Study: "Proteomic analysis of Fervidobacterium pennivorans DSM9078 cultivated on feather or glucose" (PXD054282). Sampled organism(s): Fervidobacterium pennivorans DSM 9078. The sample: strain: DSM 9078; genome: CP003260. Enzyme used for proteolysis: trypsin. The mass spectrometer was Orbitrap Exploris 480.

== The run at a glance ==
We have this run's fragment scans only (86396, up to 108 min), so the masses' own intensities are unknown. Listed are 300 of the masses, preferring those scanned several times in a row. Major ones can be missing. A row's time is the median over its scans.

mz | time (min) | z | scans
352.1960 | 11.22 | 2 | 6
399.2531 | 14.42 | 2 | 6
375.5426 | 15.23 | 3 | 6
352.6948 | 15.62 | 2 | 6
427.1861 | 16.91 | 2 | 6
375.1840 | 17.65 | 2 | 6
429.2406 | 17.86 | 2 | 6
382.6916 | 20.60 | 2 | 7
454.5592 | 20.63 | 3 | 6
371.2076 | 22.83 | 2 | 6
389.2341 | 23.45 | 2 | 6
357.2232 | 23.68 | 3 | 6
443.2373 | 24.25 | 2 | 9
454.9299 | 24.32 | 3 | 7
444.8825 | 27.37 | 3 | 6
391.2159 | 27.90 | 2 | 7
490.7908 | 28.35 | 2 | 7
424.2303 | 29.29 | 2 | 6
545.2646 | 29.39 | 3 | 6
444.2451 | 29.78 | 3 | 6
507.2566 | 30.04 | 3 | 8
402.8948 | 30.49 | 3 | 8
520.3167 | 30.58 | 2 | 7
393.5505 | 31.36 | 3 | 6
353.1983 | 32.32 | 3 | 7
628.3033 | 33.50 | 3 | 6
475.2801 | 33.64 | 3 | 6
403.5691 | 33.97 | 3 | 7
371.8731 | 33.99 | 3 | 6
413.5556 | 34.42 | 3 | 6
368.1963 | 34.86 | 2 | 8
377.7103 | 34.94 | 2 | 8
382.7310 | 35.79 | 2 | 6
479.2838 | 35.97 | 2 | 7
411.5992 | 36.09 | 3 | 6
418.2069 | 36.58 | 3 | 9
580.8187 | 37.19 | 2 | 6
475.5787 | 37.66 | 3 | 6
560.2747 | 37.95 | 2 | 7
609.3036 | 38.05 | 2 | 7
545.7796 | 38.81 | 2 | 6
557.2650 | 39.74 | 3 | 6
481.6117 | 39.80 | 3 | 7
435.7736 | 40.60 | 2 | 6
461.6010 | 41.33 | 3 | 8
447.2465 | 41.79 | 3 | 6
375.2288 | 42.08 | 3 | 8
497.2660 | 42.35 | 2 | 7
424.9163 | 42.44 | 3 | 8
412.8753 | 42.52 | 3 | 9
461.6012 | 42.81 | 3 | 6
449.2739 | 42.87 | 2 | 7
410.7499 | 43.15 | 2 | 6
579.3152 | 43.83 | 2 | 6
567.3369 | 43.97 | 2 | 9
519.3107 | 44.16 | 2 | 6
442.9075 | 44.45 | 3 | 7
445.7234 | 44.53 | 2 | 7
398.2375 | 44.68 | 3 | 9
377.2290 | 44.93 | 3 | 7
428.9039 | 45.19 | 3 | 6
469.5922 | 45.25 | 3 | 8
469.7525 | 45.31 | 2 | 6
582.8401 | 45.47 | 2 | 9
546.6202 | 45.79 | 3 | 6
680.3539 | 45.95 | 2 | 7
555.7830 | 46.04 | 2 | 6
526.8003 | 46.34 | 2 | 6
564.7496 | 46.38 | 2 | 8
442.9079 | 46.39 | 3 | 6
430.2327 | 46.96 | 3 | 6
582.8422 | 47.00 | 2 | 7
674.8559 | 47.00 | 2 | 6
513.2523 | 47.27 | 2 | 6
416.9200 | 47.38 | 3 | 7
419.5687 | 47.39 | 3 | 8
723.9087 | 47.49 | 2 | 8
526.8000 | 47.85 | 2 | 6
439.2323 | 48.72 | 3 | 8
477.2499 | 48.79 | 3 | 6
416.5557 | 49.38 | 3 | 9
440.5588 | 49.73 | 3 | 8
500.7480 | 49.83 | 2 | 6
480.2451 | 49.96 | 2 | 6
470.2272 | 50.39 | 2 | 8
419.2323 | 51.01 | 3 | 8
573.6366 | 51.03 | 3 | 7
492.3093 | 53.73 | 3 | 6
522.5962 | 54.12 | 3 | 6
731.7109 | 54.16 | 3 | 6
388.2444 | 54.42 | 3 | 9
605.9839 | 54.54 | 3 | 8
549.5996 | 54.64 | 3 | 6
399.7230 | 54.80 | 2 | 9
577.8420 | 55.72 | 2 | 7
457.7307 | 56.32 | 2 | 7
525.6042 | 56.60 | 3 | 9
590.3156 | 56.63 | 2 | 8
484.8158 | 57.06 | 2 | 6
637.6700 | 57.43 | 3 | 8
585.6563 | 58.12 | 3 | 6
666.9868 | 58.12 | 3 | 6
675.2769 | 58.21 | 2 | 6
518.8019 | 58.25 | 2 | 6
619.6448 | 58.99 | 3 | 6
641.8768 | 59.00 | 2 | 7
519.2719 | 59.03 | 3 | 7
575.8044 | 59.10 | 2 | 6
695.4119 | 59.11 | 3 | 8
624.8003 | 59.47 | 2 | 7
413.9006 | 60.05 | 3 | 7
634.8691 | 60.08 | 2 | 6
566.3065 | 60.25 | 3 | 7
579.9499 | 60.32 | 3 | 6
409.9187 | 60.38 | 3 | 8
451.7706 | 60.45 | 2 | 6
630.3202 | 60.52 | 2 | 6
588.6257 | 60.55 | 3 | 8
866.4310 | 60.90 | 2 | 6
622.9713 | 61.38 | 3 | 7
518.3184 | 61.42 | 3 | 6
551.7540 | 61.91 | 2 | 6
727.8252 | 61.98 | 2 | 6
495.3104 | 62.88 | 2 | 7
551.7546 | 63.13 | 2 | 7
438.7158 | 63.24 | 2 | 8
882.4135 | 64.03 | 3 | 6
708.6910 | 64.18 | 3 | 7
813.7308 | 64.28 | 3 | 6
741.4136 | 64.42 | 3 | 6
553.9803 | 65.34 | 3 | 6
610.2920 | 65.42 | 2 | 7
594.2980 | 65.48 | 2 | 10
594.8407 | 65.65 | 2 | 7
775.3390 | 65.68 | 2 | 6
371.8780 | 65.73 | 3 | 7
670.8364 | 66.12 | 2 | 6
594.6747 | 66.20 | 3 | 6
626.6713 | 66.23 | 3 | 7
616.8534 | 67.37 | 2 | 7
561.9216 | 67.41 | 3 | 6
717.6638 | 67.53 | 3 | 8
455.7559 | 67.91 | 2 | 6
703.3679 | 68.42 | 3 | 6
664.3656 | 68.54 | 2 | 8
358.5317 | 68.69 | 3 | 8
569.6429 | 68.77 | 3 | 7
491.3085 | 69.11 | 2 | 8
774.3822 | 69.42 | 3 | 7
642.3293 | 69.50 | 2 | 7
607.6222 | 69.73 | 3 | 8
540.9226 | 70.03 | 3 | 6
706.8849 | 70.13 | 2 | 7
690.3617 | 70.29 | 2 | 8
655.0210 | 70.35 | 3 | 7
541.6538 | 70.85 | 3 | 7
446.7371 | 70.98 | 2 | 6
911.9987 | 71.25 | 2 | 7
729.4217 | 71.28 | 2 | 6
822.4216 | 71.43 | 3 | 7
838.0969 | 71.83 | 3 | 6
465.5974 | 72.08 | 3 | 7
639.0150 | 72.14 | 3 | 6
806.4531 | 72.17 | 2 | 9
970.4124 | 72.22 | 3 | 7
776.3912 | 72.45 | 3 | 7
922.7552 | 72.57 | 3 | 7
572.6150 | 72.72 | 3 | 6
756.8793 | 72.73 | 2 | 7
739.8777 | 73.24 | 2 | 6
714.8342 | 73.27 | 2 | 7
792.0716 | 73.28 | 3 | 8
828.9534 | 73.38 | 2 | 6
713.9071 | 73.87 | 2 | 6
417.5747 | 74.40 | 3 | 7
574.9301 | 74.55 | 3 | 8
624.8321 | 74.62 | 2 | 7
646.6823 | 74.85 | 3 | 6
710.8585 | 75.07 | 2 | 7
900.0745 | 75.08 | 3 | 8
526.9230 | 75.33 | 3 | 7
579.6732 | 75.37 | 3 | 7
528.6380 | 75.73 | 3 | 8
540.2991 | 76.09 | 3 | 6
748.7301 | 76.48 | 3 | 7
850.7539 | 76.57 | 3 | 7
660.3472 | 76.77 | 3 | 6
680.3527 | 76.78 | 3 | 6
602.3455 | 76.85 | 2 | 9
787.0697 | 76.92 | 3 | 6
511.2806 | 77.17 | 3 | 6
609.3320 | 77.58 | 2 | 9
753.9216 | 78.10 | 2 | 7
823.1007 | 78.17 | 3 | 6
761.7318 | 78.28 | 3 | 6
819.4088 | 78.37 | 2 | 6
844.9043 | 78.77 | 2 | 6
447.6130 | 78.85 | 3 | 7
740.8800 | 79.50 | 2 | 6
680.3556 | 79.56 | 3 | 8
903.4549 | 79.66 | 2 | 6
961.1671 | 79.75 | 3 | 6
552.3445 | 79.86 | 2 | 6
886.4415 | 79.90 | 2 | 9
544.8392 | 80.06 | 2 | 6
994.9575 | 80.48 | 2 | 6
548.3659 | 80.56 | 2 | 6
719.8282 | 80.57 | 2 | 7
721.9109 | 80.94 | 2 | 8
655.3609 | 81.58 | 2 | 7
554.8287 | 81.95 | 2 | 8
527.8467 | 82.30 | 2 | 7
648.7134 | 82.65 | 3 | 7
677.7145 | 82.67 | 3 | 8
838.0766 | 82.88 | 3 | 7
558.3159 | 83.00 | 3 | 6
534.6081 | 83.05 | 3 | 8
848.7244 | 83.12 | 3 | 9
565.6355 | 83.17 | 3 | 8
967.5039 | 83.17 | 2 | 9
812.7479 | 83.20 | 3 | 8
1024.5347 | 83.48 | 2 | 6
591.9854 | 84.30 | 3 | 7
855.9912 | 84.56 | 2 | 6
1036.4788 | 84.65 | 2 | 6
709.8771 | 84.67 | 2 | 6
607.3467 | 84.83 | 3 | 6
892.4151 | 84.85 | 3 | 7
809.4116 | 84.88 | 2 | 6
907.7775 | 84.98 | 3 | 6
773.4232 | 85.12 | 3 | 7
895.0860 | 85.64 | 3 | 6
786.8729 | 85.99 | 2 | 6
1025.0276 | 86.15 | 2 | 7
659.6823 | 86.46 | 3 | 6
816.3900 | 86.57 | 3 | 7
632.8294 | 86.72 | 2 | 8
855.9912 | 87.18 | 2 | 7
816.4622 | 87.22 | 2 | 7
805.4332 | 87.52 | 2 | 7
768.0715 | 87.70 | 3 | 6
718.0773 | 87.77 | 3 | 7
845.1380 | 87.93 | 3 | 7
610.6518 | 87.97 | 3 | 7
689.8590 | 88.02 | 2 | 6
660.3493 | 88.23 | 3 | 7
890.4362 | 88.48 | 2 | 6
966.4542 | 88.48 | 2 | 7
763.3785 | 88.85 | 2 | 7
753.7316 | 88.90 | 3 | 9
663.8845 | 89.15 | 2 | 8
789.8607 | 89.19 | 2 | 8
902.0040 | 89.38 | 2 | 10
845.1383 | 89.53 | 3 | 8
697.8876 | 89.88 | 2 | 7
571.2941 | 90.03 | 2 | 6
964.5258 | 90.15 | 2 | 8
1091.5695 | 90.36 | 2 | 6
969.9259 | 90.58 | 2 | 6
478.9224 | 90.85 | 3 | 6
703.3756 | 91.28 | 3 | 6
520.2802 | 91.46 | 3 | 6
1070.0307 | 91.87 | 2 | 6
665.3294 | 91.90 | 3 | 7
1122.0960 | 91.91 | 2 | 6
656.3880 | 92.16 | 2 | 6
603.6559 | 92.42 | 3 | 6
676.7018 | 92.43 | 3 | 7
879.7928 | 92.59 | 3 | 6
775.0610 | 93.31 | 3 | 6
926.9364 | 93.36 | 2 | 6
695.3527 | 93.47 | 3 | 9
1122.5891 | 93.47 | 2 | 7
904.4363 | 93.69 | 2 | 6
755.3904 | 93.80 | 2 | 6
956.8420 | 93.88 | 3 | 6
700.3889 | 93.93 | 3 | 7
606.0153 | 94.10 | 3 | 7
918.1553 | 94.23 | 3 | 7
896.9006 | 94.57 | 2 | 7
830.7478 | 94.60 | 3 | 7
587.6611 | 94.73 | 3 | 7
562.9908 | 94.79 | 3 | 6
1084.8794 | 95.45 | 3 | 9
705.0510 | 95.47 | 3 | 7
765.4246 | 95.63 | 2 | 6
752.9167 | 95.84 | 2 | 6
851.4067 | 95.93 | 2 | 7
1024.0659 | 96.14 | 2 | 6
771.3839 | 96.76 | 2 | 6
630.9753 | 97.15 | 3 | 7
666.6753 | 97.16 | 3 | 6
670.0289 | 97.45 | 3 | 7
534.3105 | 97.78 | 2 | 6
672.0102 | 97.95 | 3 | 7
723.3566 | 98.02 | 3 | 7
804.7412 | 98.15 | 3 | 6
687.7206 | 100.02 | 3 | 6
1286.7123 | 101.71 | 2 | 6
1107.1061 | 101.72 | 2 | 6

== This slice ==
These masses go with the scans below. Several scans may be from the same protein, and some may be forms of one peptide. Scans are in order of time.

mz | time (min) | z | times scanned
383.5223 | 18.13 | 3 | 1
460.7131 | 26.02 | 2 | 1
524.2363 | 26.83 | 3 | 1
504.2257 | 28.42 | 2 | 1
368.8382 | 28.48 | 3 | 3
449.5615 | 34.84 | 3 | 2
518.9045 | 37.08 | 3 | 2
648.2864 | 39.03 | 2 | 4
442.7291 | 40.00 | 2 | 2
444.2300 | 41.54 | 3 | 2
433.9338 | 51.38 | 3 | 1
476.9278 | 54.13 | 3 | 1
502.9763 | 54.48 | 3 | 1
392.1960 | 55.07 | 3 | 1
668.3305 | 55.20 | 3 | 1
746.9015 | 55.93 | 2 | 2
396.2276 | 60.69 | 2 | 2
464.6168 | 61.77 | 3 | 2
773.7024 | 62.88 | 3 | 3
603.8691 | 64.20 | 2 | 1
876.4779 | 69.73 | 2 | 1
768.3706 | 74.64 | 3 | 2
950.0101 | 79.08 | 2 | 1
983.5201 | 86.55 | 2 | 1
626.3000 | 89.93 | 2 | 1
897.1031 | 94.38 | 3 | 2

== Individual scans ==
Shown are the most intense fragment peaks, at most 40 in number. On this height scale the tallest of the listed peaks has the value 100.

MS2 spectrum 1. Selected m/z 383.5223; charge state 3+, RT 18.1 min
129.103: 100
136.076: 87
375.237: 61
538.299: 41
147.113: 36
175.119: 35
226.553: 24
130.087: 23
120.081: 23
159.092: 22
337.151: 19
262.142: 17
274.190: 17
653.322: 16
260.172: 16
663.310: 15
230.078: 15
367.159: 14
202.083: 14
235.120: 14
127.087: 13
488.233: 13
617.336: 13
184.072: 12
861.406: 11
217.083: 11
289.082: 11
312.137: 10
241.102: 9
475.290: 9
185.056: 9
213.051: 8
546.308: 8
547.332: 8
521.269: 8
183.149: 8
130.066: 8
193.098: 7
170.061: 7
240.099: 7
Suggested sequence: YPHQFSGGQK
Probability: 0.25
Not ruled out: nothing close
Source protein: Oligopeptide/dipeptide ABC transporter, ATP-binding protein (Ferpe_1836, H9UEE4), if the peptide is right
Fragment ions:
y1 +K: 147.11
y1-18: 129.10
y1-17: 130.09
SGG-18 internal: 184.07
SGG internal: 202.08
imm(F): 120.08
imm(Y): 136.08

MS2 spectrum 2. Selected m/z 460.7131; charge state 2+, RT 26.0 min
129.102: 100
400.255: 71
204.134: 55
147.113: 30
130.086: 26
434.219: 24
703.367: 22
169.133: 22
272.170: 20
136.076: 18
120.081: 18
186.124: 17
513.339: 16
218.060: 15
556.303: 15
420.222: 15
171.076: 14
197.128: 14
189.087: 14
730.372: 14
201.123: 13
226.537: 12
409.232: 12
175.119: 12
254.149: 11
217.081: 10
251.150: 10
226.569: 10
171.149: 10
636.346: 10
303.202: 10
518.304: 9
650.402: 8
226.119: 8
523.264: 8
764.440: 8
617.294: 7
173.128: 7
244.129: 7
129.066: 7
Suggested sequence: GC(cam)FFHPR
Probability: 0.99
Not ruled out: nothing close
Source protein: Oligopeptide/dipeptide ABC transporter, ATP-binding protein (Ferpe_1836, H9UEE4)
Fragment ions:
y1 +R: 175.12
y2 +P: 272.17
y3 +H: 409.23
y4 +F: 556.30
y5 +F: 703.37
b2 +GC(cam): 218.06
imm(F): 120.08

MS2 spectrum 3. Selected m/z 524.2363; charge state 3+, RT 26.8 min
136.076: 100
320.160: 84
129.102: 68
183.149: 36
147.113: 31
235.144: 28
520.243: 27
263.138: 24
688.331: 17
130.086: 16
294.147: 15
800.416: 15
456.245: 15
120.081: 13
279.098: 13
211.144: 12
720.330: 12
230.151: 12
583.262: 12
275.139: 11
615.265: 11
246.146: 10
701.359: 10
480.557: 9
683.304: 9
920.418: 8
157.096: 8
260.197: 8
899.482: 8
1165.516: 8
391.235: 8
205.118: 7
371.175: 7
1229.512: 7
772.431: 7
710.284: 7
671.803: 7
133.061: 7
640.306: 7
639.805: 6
Suggested sequence: MPIC(cam)EKEYPEM(ox)K
Probability: 0.99
Not ruled out: nothing close
Source protein: Oligopeptide/dipeptide ABC transporter, ATP-binding protein (Ferpe_1836, H9UEE4)
Fragment ions:
y1 +K: 147.11
y2 +M(ox): 294.15
y4 +PE: 520.24
y5 +Y: 683.30
y9: 1229.51
y9^2+: 615.27
y10^2+ +I: 671.80
y11^2+ +P: 720.33
y11^3+: 480.56
y1-18: 129.10
y1-17: 130.09
y2-64: 230.15
y4-64: 456.25
y9-64: 1165.52
y9-64^2+: 583.26
y10-64^2+: 639.81
y11-64^2+: 688.33
b6-18^2+: 371.18
imm(Y): 136.08
y10-64^2+ isotope: 640.31

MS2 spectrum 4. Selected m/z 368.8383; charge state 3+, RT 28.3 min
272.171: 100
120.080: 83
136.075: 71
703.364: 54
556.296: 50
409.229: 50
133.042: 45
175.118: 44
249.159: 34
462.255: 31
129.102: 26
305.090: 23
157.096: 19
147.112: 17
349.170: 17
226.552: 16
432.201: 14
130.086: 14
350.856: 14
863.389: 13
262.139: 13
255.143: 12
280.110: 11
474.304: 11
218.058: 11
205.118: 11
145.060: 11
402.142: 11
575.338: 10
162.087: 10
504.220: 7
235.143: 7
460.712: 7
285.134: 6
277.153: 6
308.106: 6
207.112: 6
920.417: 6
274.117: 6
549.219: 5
Relative to scan 2, the neutral mass is about 184.08 Da heavier. The peaks in common include that scan's y1, y2, y3, y4 and y5. Shifted by that mass: scan 2's b2 to 402.14 (b4 here).
Suggested sequence: PSGC(cam)FFHPR
Probability: 0.99
Not ruled out: nothing close
Source protein: Oligopeptide/dipeptide ABC transporter, ATP-binding protein (Ferpe_1836, H9UEE4)
Fragment ions:
y1 +R: 175.12
y2 +P: 272.17
y3 +H: 409.23
y3^2+: 205.12
y4 +F: 556.30
y5 +F: 703.36
y6 +C(cam): 863.39
y6^2+: 432.20
y7 +G: 920.42
y7^2+: 460.71
b4: 402.14
y2-17: 255.14
a2: 157.10
SG internal: 145.06
GC(cam) internal: 218.06
C(cam)F-28 internal: 280.11
FH internal: 285.13
SGC(cam) internal: 305.09
C(cam)F internal: 308.11
imm(F): 120.08
imm(C(cam)): 133.04

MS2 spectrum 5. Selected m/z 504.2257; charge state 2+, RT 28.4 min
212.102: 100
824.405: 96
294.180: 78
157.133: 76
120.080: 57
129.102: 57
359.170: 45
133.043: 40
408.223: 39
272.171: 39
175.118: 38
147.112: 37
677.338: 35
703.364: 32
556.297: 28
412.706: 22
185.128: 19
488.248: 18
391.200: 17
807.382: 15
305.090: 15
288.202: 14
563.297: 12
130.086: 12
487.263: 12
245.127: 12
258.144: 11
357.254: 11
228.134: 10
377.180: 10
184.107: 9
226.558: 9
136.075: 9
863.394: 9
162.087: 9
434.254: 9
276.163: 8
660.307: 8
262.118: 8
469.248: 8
Compared with scan 2, this peptide measures about 87.03 Da heavier. Shared peaks include scan 2's y1, y2, y4 and y5. Shifted by that mass: scan 2's b2 to 305.09 (b3 here).
Suggested sequence: SGC(cam)FFHPR
Probability: 0.90
Not ruled out: nothing close
Source protein: Oligopeptide/dipeptide ABC transporter, ATP-binding protein (Ferpe_1836, H9UEE4)
Fragment ions:
y1 +R: 175.12
y2 +P: 272.17
y4 +FH: 556.30
y5 +F: 703.36
y6 +C(cam): 863.39
b3 +SGC(cam): 305.09
imm(F): 120.08
imm(C(cam)): 133.04

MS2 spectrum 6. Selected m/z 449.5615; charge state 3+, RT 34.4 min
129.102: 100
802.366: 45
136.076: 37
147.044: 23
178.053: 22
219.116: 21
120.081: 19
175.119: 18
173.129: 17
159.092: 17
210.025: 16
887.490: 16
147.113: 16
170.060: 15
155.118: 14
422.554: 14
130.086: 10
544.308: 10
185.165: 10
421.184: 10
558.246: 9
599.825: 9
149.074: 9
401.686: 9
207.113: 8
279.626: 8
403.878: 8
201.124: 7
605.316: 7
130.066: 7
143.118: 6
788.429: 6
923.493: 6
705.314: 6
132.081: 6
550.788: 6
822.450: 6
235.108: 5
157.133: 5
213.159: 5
Suggested sequence: M(ox)VGLKPFHMDR
Probability: 0.99
Not ruled out: nothing close
Source protein: Oligopeptide/dipeptide ABC transporter, ATP-binding protein (Ferpe_1836, H9UEE4)
Fragment ions:
y1 +R: 175.12
y3 +MD: 421.18
y4 +H: 558.25
y4^2+: 279.63
y5 +F: 705.31
y6 +P: 802.37
y6^2+: 401.69
y9^2+ +GLK: 550.79
a2: 219.12
imm(F): 120.08

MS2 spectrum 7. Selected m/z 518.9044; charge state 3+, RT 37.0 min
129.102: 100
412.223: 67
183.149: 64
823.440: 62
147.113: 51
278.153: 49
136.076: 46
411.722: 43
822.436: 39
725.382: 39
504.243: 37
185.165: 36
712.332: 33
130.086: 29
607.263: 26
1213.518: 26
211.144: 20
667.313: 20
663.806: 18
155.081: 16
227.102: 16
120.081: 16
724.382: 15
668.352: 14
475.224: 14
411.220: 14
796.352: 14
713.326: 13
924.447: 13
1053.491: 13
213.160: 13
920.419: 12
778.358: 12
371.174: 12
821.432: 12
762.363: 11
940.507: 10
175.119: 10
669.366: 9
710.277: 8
Against scan 3, the neutral mass is about 16.00 Da lighter. The peaks in common include scan 3's y1. Moved by the same mass, divided by the ion's charge: scan 3's y2 to 278.15, y4 to 504.24, y5 to 667.31, y9 to 1213.52, y9^2+ to 607.26.
Suggested sequence: MPIC(cam)EKEYPEMK
Probability: 0.99
Not ruled out: nothing close
Source protein: Oligopeptide/dipeptide ABC transporter, ATP-binding protein (Ferpe_1836, H9UEE4)
Fragment ions:
y1 +K: 147.11
y2 +M: 278.15
y4 +PE: 504.24
y5 +Y: 667.31
y6 +E: 796.35
y7 +K: 924.45
y8 +E: 1053.49
y9 +C(cam): 1213.52
y9^2+: 607.26
y10^2+ +I: 663.81
y11^2+ +P: 712.33
y11^3+: 475.22
y1-18: 129.10
y1-17: 130.09
b6-18^2+: 371.17
imm(Y): 136.08

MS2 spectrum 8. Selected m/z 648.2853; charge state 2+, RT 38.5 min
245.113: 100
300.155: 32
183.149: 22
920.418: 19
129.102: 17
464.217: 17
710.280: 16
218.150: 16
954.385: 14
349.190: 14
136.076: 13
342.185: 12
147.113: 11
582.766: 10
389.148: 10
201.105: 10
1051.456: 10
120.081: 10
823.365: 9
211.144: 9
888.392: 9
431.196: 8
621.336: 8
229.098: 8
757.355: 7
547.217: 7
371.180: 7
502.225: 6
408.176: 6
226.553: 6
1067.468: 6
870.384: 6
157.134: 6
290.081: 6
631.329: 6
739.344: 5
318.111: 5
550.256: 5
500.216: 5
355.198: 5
Relative to scan 7, this peptide measures about 259.14 Da lighter. Shifted by that mass, divided by the ion's charge: that scan's y4 to 245.11 (y2 here), y5 to 408.18 (y3 here), y9 to 954.39 (y7 here), y11^2+ to 582.77 (y9^2+ here).
Suggested sequence: MPIC(cam)EKEYPE
Probability: 0.99
Not ruled out: nothing close
Source protein: Oligopeptide/dipeptide ABC transporter, ATP-binding protein (Ferpe_1836, H9UEE4)
Fragment ions:
y2 +PE: 245.11
y3 +Y: 408.18
y7: 954.39
y8 +I: 1067.47
y9^2+ +P: 582.77
b2 +MP: 229.10
b3 +I: 342.19
b7: 888.39
b8 +Y: 1051.46
b7-18: 870.38
a2: 201.11
PI-28 internal: 183.15
PI internal: 211.14
C(cam)E internal: 290.08
PIC(cam)E internal: 500.22
C(cam)EKE internal: 547.22
PIC(cam)EKE internal: 757.36
imm(Y): 136.08

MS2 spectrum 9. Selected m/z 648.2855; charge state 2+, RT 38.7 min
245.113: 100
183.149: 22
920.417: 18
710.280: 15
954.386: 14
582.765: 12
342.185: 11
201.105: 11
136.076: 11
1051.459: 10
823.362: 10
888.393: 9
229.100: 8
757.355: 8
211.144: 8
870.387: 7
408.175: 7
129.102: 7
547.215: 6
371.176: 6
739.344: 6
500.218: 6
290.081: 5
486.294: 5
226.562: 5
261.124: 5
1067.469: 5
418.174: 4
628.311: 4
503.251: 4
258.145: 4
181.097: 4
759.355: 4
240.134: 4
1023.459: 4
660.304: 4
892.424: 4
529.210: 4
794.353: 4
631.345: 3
Same precursor as scan 8 and at about the same time. The peaks in common include that scan's b3, b7, b8, y2, y3, y7, y8 and y9^2+.
Suggested sequence: MPIC(cam)EKEYPE
Probability: 0.99
Not ruled out: nothing close
Source protein: Oligopeptide/dipeptide ABC transporter, ATP-binding protein (Ferpe_1836, H9UEE4)
Fragment ions:
y2 +PE: 245.11
y3 +Y: 408.18
y6 +EKE: 794.35
y7 +C(cam): 954.39
y8 +I: 1067.47
y9^2+ +P: 582.77
b2 +MP: 229.10
b3 +I: 342.19
b6 +C(cam)EK: 759.36
b7 +E: 888.39
b8 +Y: 1051.46
b6-18^2+: 371.18
b7-18: 870.39
a2: 201.11
a8: 1023.46
PI-28 internal: 183.15
PI internal: 211.14
EK-18 internal: 240.13
EK internal: 258.15
YP internal: 261.12
C(cam)E internal: 290.08
C(cam)EK internal: 418.17
PIC(cam)E internal: 500.22
C(cam)EKE internal: 547.22
PIC(cam)EK internal: 628.31
PIC(cam)EKE internal: 757.36
imm(Y): 136.08

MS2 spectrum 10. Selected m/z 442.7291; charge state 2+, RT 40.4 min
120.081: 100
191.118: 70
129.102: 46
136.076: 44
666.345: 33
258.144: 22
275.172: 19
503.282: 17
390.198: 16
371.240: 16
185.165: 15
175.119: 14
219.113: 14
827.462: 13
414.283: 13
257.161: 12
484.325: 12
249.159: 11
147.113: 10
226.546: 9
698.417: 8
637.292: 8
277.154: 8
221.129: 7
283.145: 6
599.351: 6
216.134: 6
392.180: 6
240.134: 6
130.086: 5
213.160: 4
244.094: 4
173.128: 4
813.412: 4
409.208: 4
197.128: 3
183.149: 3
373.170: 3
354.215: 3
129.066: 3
Suggested sequence: AFYLDQK
Probability: 0.99
Not ruled out: nothing close
Source protein: Cell division protein FtsI/penicillin-binding protein 2 (Ferpe_1430, H9UDA8)
Fragment ions:
y1 +K: 147.11
y2 +Q: 275.17
y3 +D: 390.20
y4 +L: 503.28
y5 +Y: 666.35
y6 +F: 813.41
b2 +AF: 219.11
y1-18: 129.10
y1-17: 130.09
y2-18: 257.16
y2-17: 258.14
y3-17: 373.17
a2: 191.12
DQ internal: 244.09
YL-28 internal: 249.16
YL internal: 277.15
YLD internal: 392.18
imm(F): 120.08
imm(Y): 136.08

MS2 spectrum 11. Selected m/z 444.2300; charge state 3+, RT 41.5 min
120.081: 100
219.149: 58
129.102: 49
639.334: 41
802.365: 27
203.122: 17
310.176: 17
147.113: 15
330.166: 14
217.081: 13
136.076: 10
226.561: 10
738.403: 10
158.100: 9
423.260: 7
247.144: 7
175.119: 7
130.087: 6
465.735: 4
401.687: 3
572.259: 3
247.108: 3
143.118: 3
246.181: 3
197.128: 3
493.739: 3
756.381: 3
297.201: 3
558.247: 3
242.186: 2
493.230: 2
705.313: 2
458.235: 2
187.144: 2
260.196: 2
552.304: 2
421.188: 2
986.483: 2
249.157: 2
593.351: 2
Relative to scan 6, the neutral mass is about 15.99 Da lighter. Shared peaks include that scan's y1, y3, y4, y5, y6 and y6^2+.
Suggested sequence: MVGLKPFHMDR
Probability: 0.99
Not ruled out: nothing close
Source protein: Oligopeptide/dipeptide ABC transporter, ATP-binding protein (Ferpe_1836, H9UEE4)
Fragment ions:
y1 +R: 175.12
y3 +MD: 421.19
y4 +H: 558.25
y5 +F: 705.31
y6 +P: 802.37
y6^2+: 401.69
y7^2+ +K: 465.74
a2: 203.12
imm(F): 120.08

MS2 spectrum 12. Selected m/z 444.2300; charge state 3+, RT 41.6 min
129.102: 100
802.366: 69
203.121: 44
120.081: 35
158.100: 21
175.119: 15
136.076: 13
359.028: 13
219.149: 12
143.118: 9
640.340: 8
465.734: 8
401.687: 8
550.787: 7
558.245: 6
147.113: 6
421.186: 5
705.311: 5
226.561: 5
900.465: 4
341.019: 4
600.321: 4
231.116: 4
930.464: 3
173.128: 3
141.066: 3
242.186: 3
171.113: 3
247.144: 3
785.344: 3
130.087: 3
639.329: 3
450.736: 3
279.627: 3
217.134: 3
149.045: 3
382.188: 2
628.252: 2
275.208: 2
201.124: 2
Same precursor as scan 11 and at about the same time. Recurring here: scan 11's y1, y3, y4, y5, y6, y6^2+ and y7^2+.
Suggested sequence: MVGLKPFHMDR
Probability: 0.99
Not ruled out: nothing close
Source protein: Oligopeptide/dipeptide ABC transporter, ATP-binding protein (Ferpe_1836, H9UEE4)
Fragment ions:
y1 +R: 175.12
y3 +MD: 421.19
y4 +H: 558.25
y4^2+: 279.63
y5 +F: 705.31
y6 +P: 802.37
y6^2+: 401.69
y7 +K: 930.46
y7^2+: 465.73
y9^2+ +GL: 550.79
y10^2+ +V: 600.32
b2 +MV: 231.12
y6-17: 785.34
a2: 203.12
GL-28 internal: 143.12
GL internal: 171.11
LK internal: 242.19
PFH internal: 382.19
PFHMD internal: 628.25
imm(F): 120.08

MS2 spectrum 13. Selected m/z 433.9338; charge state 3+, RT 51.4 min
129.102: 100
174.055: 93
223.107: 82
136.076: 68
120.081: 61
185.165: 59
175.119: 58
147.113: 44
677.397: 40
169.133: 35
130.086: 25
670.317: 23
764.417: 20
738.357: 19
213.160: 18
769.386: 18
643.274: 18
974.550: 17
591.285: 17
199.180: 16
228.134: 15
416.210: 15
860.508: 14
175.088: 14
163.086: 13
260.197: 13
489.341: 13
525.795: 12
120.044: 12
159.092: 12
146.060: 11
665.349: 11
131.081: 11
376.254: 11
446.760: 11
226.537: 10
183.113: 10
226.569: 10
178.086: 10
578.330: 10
Suggested sequence: LVLNEEILTKK
Probability: 0.99
Not ruled out: nothing close
Source protein: Cell division protein FtsI/penicillin-binding protein 2 (Ferpe_1430, H9UDA8)
Fragment ions:
y1 +K: 147.11
y3 +TK: 376.25
y4 +L: 489.34
y7 +EEI: 860.51
y8 +N: 974.55
b2 +LV: 213.16
y1-18: 129.10
y1-17: 130.09
a2: 185.17

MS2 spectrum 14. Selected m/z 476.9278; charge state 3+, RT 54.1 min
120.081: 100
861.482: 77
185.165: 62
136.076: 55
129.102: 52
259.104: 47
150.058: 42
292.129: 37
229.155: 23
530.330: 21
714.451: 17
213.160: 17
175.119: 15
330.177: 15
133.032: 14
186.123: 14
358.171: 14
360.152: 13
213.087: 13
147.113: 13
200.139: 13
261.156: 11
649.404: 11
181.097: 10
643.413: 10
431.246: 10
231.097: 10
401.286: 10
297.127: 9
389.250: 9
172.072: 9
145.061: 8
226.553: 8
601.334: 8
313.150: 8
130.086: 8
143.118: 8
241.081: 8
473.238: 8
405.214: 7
Suggested sequence: EEAEQKAIELLR
Probability: 0.90
Not ruled out: nothing close
Source protein: Oligopeptide/dipeptide ABC transporter, ATP-binding protein (Ferpe_1836, H9UEE4)
Fragment ions:
y1 +R: 175.12
y3 +LL: 401.29
y4 +E: 530.33
y5 +I: 643.41
y6 +A: 714.45
b2-18: 241.08
a2: 231.10

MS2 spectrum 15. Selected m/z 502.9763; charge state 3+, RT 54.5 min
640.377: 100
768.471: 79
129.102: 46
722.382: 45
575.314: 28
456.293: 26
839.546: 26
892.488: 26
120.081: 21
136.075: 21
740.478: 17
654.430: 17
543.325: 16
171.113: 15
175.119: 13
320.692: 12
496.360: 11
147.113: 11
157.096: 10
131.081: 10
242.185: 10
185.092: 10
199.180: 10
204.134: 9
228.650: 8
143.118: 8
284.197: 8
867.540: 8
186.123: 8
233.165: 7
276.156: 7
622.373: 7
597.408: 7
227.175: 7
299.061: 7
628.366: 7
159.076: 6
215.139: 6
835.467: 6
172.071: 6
Suggested sequence: RIILTGNVPSPIAR
Probability: 0.99
Not ruled out: nothing close
Source protein: Oligopeptide/dipeptide ABC transporter, ATP-binding protein (Ferpe_1836, H9UEE4)
Fragment ions:
y1 +R: 175.12
y4 +PIA: 456.29
y4^2+: 228.65
y5 +S: 543.33
y6 +P: 640.38
y6^2+: 320.69
b4: 496.36
b5 +T: 597.41
b6 +G: 654.43
b7 +N: 768.47
b8 +V: 867.54
y6-18: 622.37
a7: 740.48
a8: 839.55
TG-28 internal: 131.08
PS-28 internal: 157.10
TG internal: 159.08
GN internal: 172.07
PS internal: 185.09
II-28 internal: 199.18
LT internal: 215.14
II internal: 227.18

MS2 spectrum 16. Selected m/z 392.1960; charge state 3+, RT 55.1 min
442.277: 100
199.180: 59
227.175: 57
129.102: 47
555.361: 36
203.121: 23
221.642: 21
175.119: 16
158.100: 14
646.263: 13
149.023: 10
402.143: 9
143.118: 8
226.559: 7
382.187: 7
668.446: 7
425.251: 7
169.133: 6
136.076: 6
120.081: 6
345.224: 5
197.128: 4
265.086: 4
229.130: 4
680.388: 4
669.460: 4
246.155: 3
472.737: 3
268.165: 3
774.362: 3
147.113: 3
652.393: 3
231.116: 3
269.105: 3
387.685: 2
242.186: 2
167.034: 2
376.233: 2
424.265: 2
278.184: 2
Relative to scan 11, this peptide measures about 156.10 Da lighter. Moved by the same mass, divided by the ion's charge: that scan's y3 to 265.09 (y2 here), y4 to 402.14 (y3 here), y6 to 646.26 (y5 here), y7^2+ to 387.69 (y6^2+ here).
Suggested sequence: MVGLKPFHMD
Probability: 0.80
Not ruled out: nothing close
Source protein: Oligopeptide/dipeptide ABC transporter, ATP-binding protein (Ferpe_1836, H9UEE4), if the peptide is right
Fragment ions:
y2 +MD: 265.09
y3 +H: 402.14
y5 +PF: 646.26
y6 +K: 774.36
y6^2+: 387.69
y8^2+ +GL: 472.74
b2 +MV: 231.12
a2: 203.12
imm(F): 120.08

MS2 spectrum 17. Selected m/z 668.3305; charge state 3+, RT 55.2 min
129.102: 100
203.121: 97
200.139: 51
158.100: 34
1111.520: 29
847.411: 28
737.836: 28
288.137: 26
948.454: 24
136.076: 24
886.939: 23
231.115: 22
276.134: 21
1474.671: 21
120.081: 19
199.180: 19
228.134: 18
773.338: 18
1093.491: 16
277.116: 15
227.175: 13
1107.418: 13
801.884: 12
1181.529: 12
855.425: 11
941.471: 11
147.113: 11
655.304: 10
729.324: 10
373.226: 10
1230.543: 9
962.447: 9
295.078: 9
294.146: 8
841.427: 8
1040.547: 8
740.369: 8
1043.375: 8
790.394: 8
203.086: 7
Relative to scan 11, the neutral mass is about 672.30 Da heavier. Moved by the same mass, divided by the ion's charge: that scan's y1 to 847.41 (y6 here), y3 to 1093.49 (y8 here), y4 to 1230.54 (y9 here), y6 to 1474.67 (y11 here), y6^2+ to 737.84 (y11^2+ here).
Suggested sequence: MVGLKPFHMDRYPHQF
Probability: 0.99
Not ruled out: nothing close
Source protein: Oligopeptide/dipeptide ABC transporter, ATP-binding protein (Ferpe_1836, H9UEE4)
Fragment ions:
y2 +QF: 294.15
y6: 847.41
y7 +D: 962.45
y8 +M: 1093.49
y9 +H: 1230.54
y11 +PF: 1474.67
y11^2+: 737.84
y12^2+ +K: 801.88
y14^2+ +GL: 886.94
b2 +MV: 231.12
b3 +G: 288.14
b14^2+: 855.43
y2-18: 276.13
y2-17: 277.12
y11-17^2+: 729.32
a2: 203.12
KPF internal: 373.23
imm(F): 120.08
imm(Y): 136.08

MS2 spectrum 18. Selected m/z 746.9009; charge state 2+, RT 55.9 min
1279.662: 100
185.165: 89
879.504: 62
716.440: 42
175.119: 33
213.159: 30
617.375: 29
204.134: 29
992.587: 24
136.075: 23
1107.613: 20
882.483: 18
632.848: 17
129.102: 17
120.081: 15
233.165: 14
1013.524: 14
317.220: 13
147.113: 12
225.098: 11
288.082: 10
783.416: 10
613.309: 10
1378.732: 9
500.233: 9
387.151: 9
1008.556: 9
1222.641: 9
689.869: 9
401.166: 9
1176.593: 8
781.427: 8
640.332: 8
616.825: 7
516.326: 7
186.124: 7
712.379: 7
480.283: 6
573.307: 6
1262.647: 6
Suggested sequence: FISHQVAVMYLGK
Probability: 0.99
Not ruled out: nothing close
Source protein: Oligopeptide/dipeptide ABC transporter, ATP-binding protein (Ferpe_1836, H9UEE4)
Fragment ions:
y1 +K: 147.11
y2 +G: 204.13
y3 +L: 317.22
y4 +Y: 480.28
y7 +AVM: 781.43
y9 +QV: 1008.56
y10^2+ +H: 573.31
y11^2+ +S: 616.83
b5: 613.31
b6 +V: 712.38
b7 +A: 783.42
b8 +V: 882.48
b9 +M: 1013.52
b10 +Y: 1176.59
y1-18: 129.10
y2-18: 186.12
a2: 233.17
imm(F): 120.08
imm(Y): 136.08

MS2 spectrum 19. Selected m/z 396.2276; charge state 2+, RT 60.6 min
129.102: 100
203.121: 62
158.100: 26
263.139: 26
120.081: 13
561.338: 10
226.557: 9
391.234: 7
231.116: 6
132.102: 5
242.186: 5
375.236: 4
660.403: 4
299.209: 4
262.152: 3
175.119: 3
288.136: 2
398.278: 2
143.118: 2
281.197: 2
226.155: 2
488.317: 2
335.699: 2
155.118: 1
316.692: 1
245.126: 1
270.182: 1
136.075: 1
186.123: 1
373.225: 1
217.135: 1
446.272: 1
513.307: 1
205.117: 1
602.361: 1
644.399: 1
Relative to scan 12, the neutral mass is about 539.23 Da lighter. Recurring here: that scan's b2. Shifted by that mass: scan 12's y6 to 263.14 (y2 here), y7 to 391.23 (y3 here).
Suggested sequence: MVGLKPF
Probability: 0.95
Not ruled out: nothing close
Source protein: Oligopeptide/dipeptide ABC transporter, ATP-binding protein (Ferpe_1836, H9UEE4)
Fragment ions:
y2 +PF: 263.14
y3 +K: 391.23
y5 +GL: 561.34
y6 +V: 660.40
b2 +MV: 231.12
b3 +G: 288.14
y2-18: 245.13
y3-18: 373.23
a2: 203.12
KP internal: 226.16
LK internal: 242.19
VGL internal: 270.18
GLK internal: 299.21
VGLK internal: 398.28
imm(F): 120.08

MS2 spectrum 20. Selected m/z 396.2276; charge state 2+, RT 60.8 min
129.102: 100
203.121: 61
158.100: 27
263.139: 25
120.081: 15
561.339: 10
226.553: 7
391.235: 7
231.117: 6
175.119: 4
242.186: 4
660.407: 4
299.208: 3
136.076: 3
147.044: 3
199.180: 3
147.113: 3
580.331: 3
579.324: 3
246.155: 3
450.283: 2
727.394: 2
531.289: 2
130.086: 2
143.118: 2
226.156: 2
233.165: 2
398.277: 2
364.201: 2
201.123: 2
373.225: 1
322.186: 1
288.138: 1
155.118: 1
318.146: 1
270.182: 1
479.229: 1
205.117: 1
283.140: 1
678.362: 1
The same precursor as scan 19 and at about the same time. The peaks in common include scan 19's b2, b3, y2, y3, y5 and y6.
Suggested sequence: MVGLKPF
Probability: 0.95
Not ruled out: nothing close
Source protein: Oligopeptide/dipeptide ABC transporter, ATP-binding protein (Ferpe_1836, H9UEE4)
Fragment ions:
y2 +PF: 263.14
y3 +K: 391.24
y5 +GL: 561.34
y6 +V: 660.41
b2 +MV: 231.12
b3 +G: 288.14
y3-18: 373.23
a2: 203.12
VGL internal: 270.18
GLK internal: 299.21
VGLK internal: 398.28
imm(F): 120.08

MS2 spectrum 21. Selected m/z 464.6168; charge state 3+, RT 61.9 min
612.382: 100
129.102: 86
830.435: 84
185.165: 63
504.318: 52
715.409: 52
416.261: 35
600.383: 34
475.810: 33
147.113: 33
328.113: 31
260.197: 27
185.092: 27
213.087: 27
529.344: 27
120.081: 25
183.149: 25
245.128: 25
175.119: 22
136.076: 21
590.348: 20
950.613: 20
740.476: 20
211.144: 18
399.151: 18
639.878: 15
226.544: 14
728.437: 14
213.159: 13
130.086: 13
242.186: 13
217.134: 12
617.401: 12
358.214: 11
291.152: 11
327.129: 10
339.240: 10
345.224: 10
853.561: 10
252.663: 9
Suggested sequence: LVNDPLKPLLNR
Probability: 0.99
Not ruled out: nothing close
Source protein: Cell division protein FtsI/penicillin-binding protein 2 (Ferpe_1430, H9UDA8)
Fragment ions:
y1 +R: 175.12
y5: 612.38
y6 +K: 740.48
y7 +L: 853.56
y8 +P: 950.61
y8^2+: 475.81
y10^2+ +ND: 590.35
y11^2+ +V: 639.88
b2 +LV: 213.16
a2: 185.17
NDP internal: 327.13
PLK internal: 339.24

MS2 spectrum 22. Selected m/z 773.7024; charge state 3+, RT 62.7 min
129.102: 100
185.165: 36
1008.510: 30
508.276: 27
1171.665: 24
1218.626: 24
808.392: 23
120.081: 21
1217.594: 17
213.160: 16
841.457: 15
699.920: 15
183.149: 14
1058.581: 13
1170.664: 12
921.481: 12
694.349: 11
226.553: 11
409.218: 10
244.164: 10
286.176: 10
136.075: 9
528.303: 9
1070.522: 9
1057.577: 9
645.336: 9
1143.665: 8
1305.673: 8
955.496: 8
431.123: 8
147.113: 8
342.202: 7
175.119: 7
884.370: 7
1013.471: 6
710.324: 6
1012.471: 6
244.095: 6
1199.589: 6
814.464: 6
Suggested sequence: IVEM(ox)GDVNEVFDNPVHPYTK
Probability: 0.90
Not ruled out: nothing close
Source protein: Oligopeptide/dipeptide ABC transporter, ATP-binding protein (Ferpe_1836, H9UEE4)
Fragment ions:
y1 +K: 147.11
y4 +PYT: 508.28
y5 +H: 645.34
y7 +PV: 841.46
y8 +N: 955.50
y9 +D: 1070.52
y10 +F: 1217.59
b2 +IV: 213.16
b3 +E: 342.20
y1-18: 129.10
y10-18: 1199.59
a2: 185.17
imm(F): 120.08
imm(Y): 136.08
Another precursor seems to contribute: KFDENSYKSPISINGLDYAR/3 at m/z 773.05, with y1 175.12, y3 409.22, y6 694.35, y7 808.39, y8 921.48, y9 1008.51, b8 1012.47, y12 1305.67

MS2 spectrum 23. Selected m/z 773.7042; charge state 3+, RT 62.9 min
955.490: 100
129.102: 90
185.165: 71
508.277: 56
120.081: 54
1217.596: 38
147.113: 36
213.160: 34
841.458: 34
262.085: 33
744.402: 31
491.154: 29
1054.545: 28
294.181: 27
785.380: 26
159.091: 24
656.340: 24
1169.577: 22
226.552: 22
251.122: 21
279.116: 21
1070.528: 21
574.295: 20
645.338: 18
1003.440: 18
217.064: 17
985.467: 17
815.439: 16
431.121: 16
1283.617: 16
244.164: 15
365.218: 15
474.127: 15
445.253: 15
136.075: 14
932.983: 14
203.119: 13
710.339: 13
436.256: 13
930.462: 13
The same precursor as scan 22 and at about the same time. Recurring here: scan 22's b2, y1, y4, y5, y7, y9 and y10.
Suggested sequence: IVEM(ox)GDVNEVFDNPVHPYTK
Probability: 0.99
Not ruled out: nothing close
Source protein: Oligopeptide/dipeptide ABC transporter, ATP-binding protein (Ferpe_1836, H9UEE4)
Fragment ions:
y1 +K: 147.11
y4 +PYT: 508.28
y5 +H: 645.34
y6 +V: 744.40
y7 +P: 841.46
y9 +DN: 1070.53
y10 +F: 1217.60
b2 +IV: 213.16
b9: 1003.44
y1-18: 129.10
a2: 185.17
imm(F): 120.08
imm(Y): 136.08

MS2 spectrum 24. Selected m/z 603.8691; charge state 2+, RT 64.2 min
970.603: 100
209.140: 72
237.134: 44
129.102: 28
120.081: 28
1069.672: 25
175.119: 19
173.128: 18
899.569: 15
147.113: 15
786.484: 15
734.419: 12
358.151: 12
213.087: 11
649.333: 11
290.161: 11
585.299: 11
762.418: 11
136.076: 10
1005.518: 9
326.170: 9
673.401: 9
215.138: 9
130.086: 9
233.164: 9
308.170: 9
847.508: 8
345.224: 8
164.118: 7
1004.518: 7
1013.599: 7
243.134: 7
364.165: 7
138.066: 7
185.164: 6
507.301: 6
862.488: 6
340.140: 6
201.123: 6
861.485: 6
Suggested sequence: HVALLNSLLAR
Probability: 0.99
Not ruled out: nothing close
Source protein: Cell division protein FtsI/penicillin-binding protein 2 (Ferpe_1430, H9UDA8)
Fragment ions:
y1 +R: 175.12
y6: 673.40
y7 +L: 786.48
y8 +L: 899.57
y9 +A: 970.60
y10 +V: 1069.67
b2 +HV: 237.13
b3 +A: 308.17
b3-18: 290.16
a2: 209.14
SL-28 internal: 173.13
SL internal: 201.12
Another precursor seems to contribute: ETIVITLAC(cam)GK/2 at m/z 602.83, with y1 147.11, y3 364.17, y6 649.33, y7 762.42, y8 861.49

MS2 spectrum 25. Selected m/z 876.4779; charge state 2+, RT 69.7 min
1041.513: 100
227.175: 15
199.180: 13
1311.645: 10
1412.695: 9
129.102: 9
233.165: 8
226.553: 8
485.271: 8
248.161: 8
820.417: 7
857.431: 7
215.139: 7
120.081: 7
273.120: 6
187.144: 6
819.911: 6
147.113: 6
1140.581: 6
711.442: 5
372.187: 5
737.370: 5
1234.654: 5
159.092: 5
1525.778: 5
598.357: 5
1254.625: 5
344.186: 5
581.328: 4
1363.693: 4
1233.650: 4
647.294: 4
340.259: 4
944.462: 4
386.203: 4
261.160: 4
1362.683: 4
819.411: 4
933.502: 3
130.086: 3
Suggested sequence: IILTGNVPSPIARPSGC(cam)
Probability: 0.99
Not ruled out: nothing close
Source protein: Oligopeptide/dipeptide ABC transporter, ATP-binding protein (Ferpe_1836, H9UEE4)
Fragment ions:
y6: 647.29
y8 +PI: 857.43
y9 +S: 944.46
y10 +P: 1041.51
y11 +V: 1140.58
y12 +N: 1254.63
y13 +G: 1311.65
y14 +T: 1412.70
y15 +L: 1525.78
b2 +II: 227.18
b3 +L: 340.26
b7: 711.44
a2: 199.18
LT-28 internal: 187.14
LT internal: 215.14
TGN internal: 273.12
TGNV internal: 372.19
LTGN internal: 386.20

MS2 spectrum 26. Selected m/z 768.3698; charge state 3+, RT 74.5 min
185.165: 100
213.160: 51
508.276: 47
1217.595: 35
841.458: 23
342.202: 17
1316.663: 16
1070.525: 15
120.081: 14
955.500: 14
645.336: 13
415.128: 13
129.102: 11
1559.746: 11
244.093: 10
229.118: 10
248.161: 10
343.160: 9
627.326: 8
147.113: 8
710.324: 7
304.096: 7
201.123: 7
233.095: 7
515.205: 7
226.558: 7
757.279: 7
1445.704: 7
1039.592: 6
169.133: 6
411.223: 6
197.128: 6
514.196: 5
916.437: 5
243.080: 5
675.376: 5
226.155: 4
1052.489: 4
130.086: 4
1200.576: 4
Compared with scan 22, this peptide measures about 16.00 Da lighter. Recurring here: scan 22's b3, y1, y4, y5, y7, y8, y9 and y10.
Suggested sequence: IVEMGDVNEVFDNPVHPYTK
Probability: 0.99
Not ruled out: nothing close
Source protein: Oligopeptide/dipeptide ABC transporter, ATP-binding protein (Ferpe_1836, H9UEE4)
Fragment ions:
y1 +K: 147.11
y2 +T: 248.16
y3 +Y: 411.22
y4 +P: 508.28
y5 +H: 645.34
y7 +PV: 841.46
y8 +N: 955.50
y9 +D: 1070.53
y10 +F: 1217.60
y11 +V: 1316.66
y12 +E: 1445.70
y13 +N: 1559.75
b2 +IV: 213.16
b3 +E: 342.20
y1-18: 129.10
y1-17: 130.09
y5-18: 627.33
y10-17: 1200.58
a2: 185.17
PV-28 internal: 169.13
PV internal: 197.13
VE-28 internal: 201.12
VE internal: 229.12
NE internal: 244.09
MGD internal: 304.10
VNE internal: 343.16
imm(F): 120.08

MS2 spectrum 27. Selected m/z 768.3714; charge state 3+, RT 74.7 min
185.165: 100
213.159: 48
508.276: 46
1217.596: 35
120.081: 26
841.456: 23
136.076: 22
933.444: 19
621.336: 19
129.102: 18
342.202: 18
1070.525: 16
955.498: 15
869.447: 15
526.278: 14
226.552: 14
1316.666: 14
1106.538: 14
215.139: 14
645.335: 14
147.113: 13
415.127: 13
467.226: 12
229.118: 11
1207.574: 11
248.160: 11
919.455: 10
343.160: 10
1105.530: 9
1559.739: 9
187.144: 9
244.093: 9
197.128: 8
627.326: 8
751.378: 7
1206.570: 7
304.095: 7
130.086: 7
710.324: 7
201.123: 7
The same precursor as scan 26 and at about the same time. Recurring here: scan 26's y4, y5, y7, y8, y9, y10, y11 and y13.
Suggested sequence: IVEMGDVNEVFDNPVHPYTK
Probability: 0.99
Not ruled out: nothing close
Source protein: Oligopeptide/dipeptide ABC transporter, ATP-binding protein (Ferpe_1836, H9UEE4)
Fragment ions:
y1 +K: 147.11
y2 +T: 248.16
y4 +PY: 508.28
y5 +H: 645.34
y7 +PV: 841.46
y8 +N: 955.50
y9 +D: 1070.53
y10 +F: 1217.60
y11 +V: 1316.67
y13 +NE: 1559.74
b2 +IV: 213.16
b3 +E: 342.20
y1-18: 129.10
y1-17: 130.09
y5-18: 627.33
a2: 185.17
PV internal: 197.13
VE-28 internal: 201.12
VE internal: 229.12
NE internal: 244.09
MGD internal: 304.10
VNE internal: 343.16
imm(F): 120.08
imm(Y): 136.08

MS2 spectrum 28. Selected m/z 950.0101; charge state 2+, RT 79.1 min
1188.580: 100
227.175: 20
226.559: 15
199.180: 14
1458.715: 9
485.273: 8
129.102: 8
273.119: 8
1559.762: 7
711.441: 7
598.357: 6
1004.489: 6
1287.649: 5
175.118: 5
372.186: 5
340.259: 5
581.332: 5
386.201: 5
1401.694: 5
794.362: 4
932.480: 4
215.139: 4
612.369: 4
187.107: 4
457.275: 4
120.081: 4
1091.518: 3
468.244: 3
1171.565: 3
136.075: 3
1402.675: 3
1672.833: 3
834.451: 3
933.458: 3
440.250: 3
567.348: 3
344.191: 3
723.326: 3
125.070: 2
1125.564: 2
Relative to scan 25, this peptide measures about 147.06 Da heavier. Recurring here: scan 25's b2, b3 and b7. Shifted by that mass: scan 25's y6 to 794.36 (y7 here), y8 to 1004.49 (y9 here), y9 to 1091.52 (y10 here), y10 to 1188.58 (y11 here), y11 to 1287.65 (y12 here).
Suggested sequence: IILTGNVPSPIARPSGC(cam)F
Probability: 0.99
Not ruled out: nothing close
Source protein: Oligopeptide/dipeptide ABC transporter, ATP-binding protein (Ferpe_1836, H9UEE4)
Fragment ions:
y6: 723.33
y7 +A: 794.36
y9 +PI: 1004.49
y10 +S: 1091.52
y11 +P: 1188.58
y12 +V: 1287.65
y13 +N: 1401.69
y14 +G: 1458.72
y15 +T: 1559.76
y16 +L: 1672.83
b2 +II: 227.18
b3 +L: 340.26
b6 +TGN: 612.37
b7 +V: 711.44
y11-17: 1171.57
a2: 199.18
LT internal: 215.14
TGN internal: 273.12
TGNV internal: 372.19
LTGN internal: 386.20
imm(F): 120.08

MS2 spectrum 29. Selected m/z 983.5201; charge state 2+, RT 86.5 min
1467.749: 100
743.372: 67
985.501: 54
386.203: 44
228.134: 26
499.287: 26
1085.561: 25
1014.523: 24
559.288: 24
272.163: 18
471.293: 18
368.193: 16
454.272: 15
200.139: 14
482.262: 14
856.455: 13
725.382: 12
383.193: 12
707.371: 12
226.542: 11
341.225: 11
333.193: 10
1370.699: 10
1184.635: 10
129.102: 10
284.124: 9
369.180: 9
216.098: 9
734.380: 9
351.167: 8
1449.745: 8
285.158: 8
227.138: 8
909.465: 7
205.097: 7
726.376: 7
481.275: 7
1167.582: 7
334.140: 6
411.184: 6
Suggested sequence: TGINLPGEVAGTLPSPEWK
Probability: 0.99
Not ruled out: nothing close
Source protein: Cell division protein FtsI/penicillin-binding protein 2 (Ferpe_1430, H9UDA8)
Fragment ions:
y2 +WK: 333.19
y4 +PE: 559.29
y6 +PS: 743.37
y7 +L: 856.46
y9 +GT: 1014.52
y10 +A: 1085.56
y11 +V: 1184.64
y13 +GE: 1370.70
y14 +P: 1467.75
y14^2+: 734.38
b3 +TGI: 272.16
b4 +N: 386.20
b5 +L: 499.29
y1-18: 129.10
y14-18: 1449.75
y14-18^2+: 725.38
b4-18: 368.19
b4-17: 369.18
b5-18: 481.28
b5-17: 482.26
a5: 471.29
IN-28 internal: 200.14
IN internal: 228.13
PGE internal: 284.12
GIN internal: 285.16
PGEV internal: 383.19

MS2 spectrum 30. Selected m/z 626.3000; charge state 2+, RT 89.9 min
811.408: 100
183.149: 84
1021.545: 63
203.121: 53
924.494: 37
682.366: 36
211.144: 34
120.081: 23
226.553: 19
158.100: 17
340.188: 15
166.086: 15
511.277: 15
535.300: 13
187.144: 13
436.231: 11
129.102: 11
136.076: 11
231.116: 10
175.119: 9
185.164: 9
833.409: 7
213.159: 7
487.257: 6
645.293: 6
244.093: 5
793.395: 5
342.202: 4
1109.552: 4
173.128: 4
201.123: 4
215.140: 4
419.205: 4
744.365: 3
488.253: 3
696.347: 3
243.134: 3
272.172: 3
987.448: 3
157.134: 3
Compared with scan 27, this peptide measures about 1051.51 Da lighter. Shared peaks include scan 27's b2 and b3. Shifted by that mass: that scan's y10 to 166.09 (y1 here).
Suggested sequence: IVEMGDVNEVF
Probability: 0.90
Not ruled out: nothing close
Source protein: Oligopeptide/dipeptide ABC transporter, ATP-binding protein (Ferpe_1836, H9UEE4)
Fragment ions:
y1 +F: 166.09
b2 +IV: 213.16
b3 +E: 342.20
b6 +MGD: 645.29
b7 +V: 744.37
b9 +NE: 987.45
a2: 185.16
imm(F): 120.08

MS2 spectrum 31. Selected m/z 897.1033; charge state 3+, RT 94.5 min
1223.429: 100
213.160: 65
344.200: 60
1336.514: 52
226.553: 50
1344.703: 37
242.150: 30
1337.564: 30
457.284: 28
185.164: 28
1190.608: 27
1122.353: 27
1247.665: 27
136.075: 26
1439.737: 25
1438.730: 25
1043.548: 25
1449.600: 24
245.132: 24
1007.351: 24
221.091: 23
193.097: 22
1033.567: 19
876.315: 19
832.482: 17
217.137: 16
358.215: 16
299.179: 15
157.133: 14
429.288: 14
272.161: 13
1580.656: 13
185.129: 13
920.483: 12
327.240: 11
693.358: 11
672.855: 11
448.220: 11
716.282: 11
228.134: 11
Suggested sequence: no reliable match
Seems to contain ions of: VLMLITDMC(cam)SMYC(cam)R/2 at m/z 896.90, with b2 213.16, b3 344.20, b4 457.28, y5 716.28, y6 876.32, y7 1007.35, y9 1223.43, y10 1336.51, y11 1449.60

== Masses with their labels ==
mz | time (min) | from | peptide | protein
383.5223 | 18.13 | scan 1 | YPHQFSGGQK (only a guess) | Oligopeptide/dipeptide ABC transporter, ATP-binding protein (H9UEE4), if the peptide is right
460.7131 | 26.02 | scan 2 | GC(cam)FFHPR | Oligopeptide/dipeptide ABC transporter, ATP-binding protein (H9UEE4)
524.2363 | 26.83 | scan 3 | MPIC(cam)EKEYPEM(ox)K | Oligopeptide/dipeptide ABC transporter, ATP-binding protein (H9UEE4)
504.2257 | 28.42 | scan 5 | SGC(cam)FFHPR | Oligopeptide/dipeptide ABC transporter, ATP-binding protein (H9UEE4)
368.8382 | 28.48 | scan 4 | PSGC(cam)FFHPR | Oligopeptide/dipeptide ABC transporter, ATP-binding protein (H9UEE4)
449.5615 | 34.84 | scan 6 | M(ox)VGLKPFHMDR | Oligopeptide/dipeptide ABC transporter, ATP-binding protein (H9UEE4)
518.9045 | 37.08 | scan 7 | MPIC(cam)EKEYPEMK | Oligopeptide/dipeptide ABC transporter, ATP-binding protein (H9UEE4)
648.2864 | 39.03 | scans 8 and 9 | MPIC(cam)EKEYPE | Oligopeptide/dipeptide ABC transporter, ATP-binding protein (H9UEE4)
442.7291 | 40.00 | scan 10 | AFYLDQK | Cell division protein FtsI/penicillin-binding protein 2 (H9UDA8)
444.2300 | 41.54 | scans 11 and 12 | MVGLKPFHMDR | Oligopeptide/dipeptide ABC transporter, ATP-binding protein (H9UEE4)
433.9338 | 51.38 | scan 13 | LVLNEEILTKK | Cell division protein FtsI/penicillin-binding protein 2 (H9UDA8)
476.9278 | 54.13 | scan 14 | EEAEQKAIELLR | Oligopeptide/dipeptide ABC transporter, ATP-binding protein (H9UEE4)
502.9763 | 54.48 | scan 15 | RIILTGNVPSPIAR | Oligopeptide/dipeptide ABC transporter, ATP-binding protein (H9UEE4)
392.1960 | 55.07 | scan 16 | MVGLKPFHMD (uncertain) | Oligopeptide/dipeptide ABC transporter, ATP-binding protein (H9UEE4), if the peptide is right
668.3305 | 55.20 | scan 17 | MVGLKPFHMDRYPHQF | Oligopeptide/dipeptide ABC transporter, ATP-binding protein (H9UEE4)
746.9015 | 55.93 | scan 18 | FISHQVAVMYLGK | Oligopeptide/dipeptide ABC transporter, ATP-binding protein (H9UEE4)
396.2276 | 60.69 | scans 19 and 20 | MVGLKPF | Oligopeptide/dipeptide ABC transporter, ATP-binding protein (H9UEE4)
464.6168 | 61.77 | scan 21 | LVNDPLKPLLNR | Cell division protein FtsI/penicillin-binding protein 2 (H9UDA8)
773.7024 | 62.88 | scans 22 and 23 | IVEM(ox)GDVNEVFDNPVHPYTK | Oligopeptide/dipeptide ABC transporter, ATP-binding protein (H9UEE4)
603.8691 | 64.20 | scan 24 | HVALLNSLLAR | Cell division protein FtsI/penicillin-binding protein 2 (H9UDA8)
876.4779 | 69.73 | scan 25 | IILTGNVPSPIARPSGC(cam) | Oligopeptide/dipeptide ABC transporter, ATP-binding protein (H9UEE4)
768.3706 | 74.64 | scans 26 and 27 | IVEMGDVNEVFDNPVHPYTK | Oligopeptide/dipeptide ABC transporter, ATP-binding protein (H9UEE4)
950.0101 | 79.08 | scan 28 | IILTGNVPSPIARPSGC(cam)F | Oligopeptide/dipeptide ABC transporter, ATP-binding protein (H9UEE4)
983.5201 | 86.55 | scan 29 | TGINLPGEVAGTLPSPEWK | Cell division protein FtsI/penicillin-binding protein 2 (H9UDA8)
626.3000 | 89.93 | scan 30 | IVEMGDVNEVF | Oligopeptide/dipeptide ABC transporter, ATP-binding protein (H9UEE4)
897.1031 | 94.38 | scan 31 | unknown | -

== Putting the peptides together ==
- Scans 2, 3, 4, 5, 6, 7, 8, 9, 11, 12, 14, 15, 17, 18, 19, 20, 22, 23, 25, 26, 27, 28 and 30: 15 peptides of Oligopeptide/dipeptide ABC transporter, ATP-binding protein (Ferpe_1836, H9UEE4). These scans cover residues 133-160, 225-257, 276-298 and 303-314 of its 332 residues. Scans 1 and 16 may belong here too.
- Scans 10, 13, 21, 24 and 29: 5 peptides of Cell division protein FtsI/penicillin-binding protein 2 (Ferpe_1430, H9UDA8). These scans cover residues 32-42, 246-257, 348-373 and 421-431 of its 544 residues.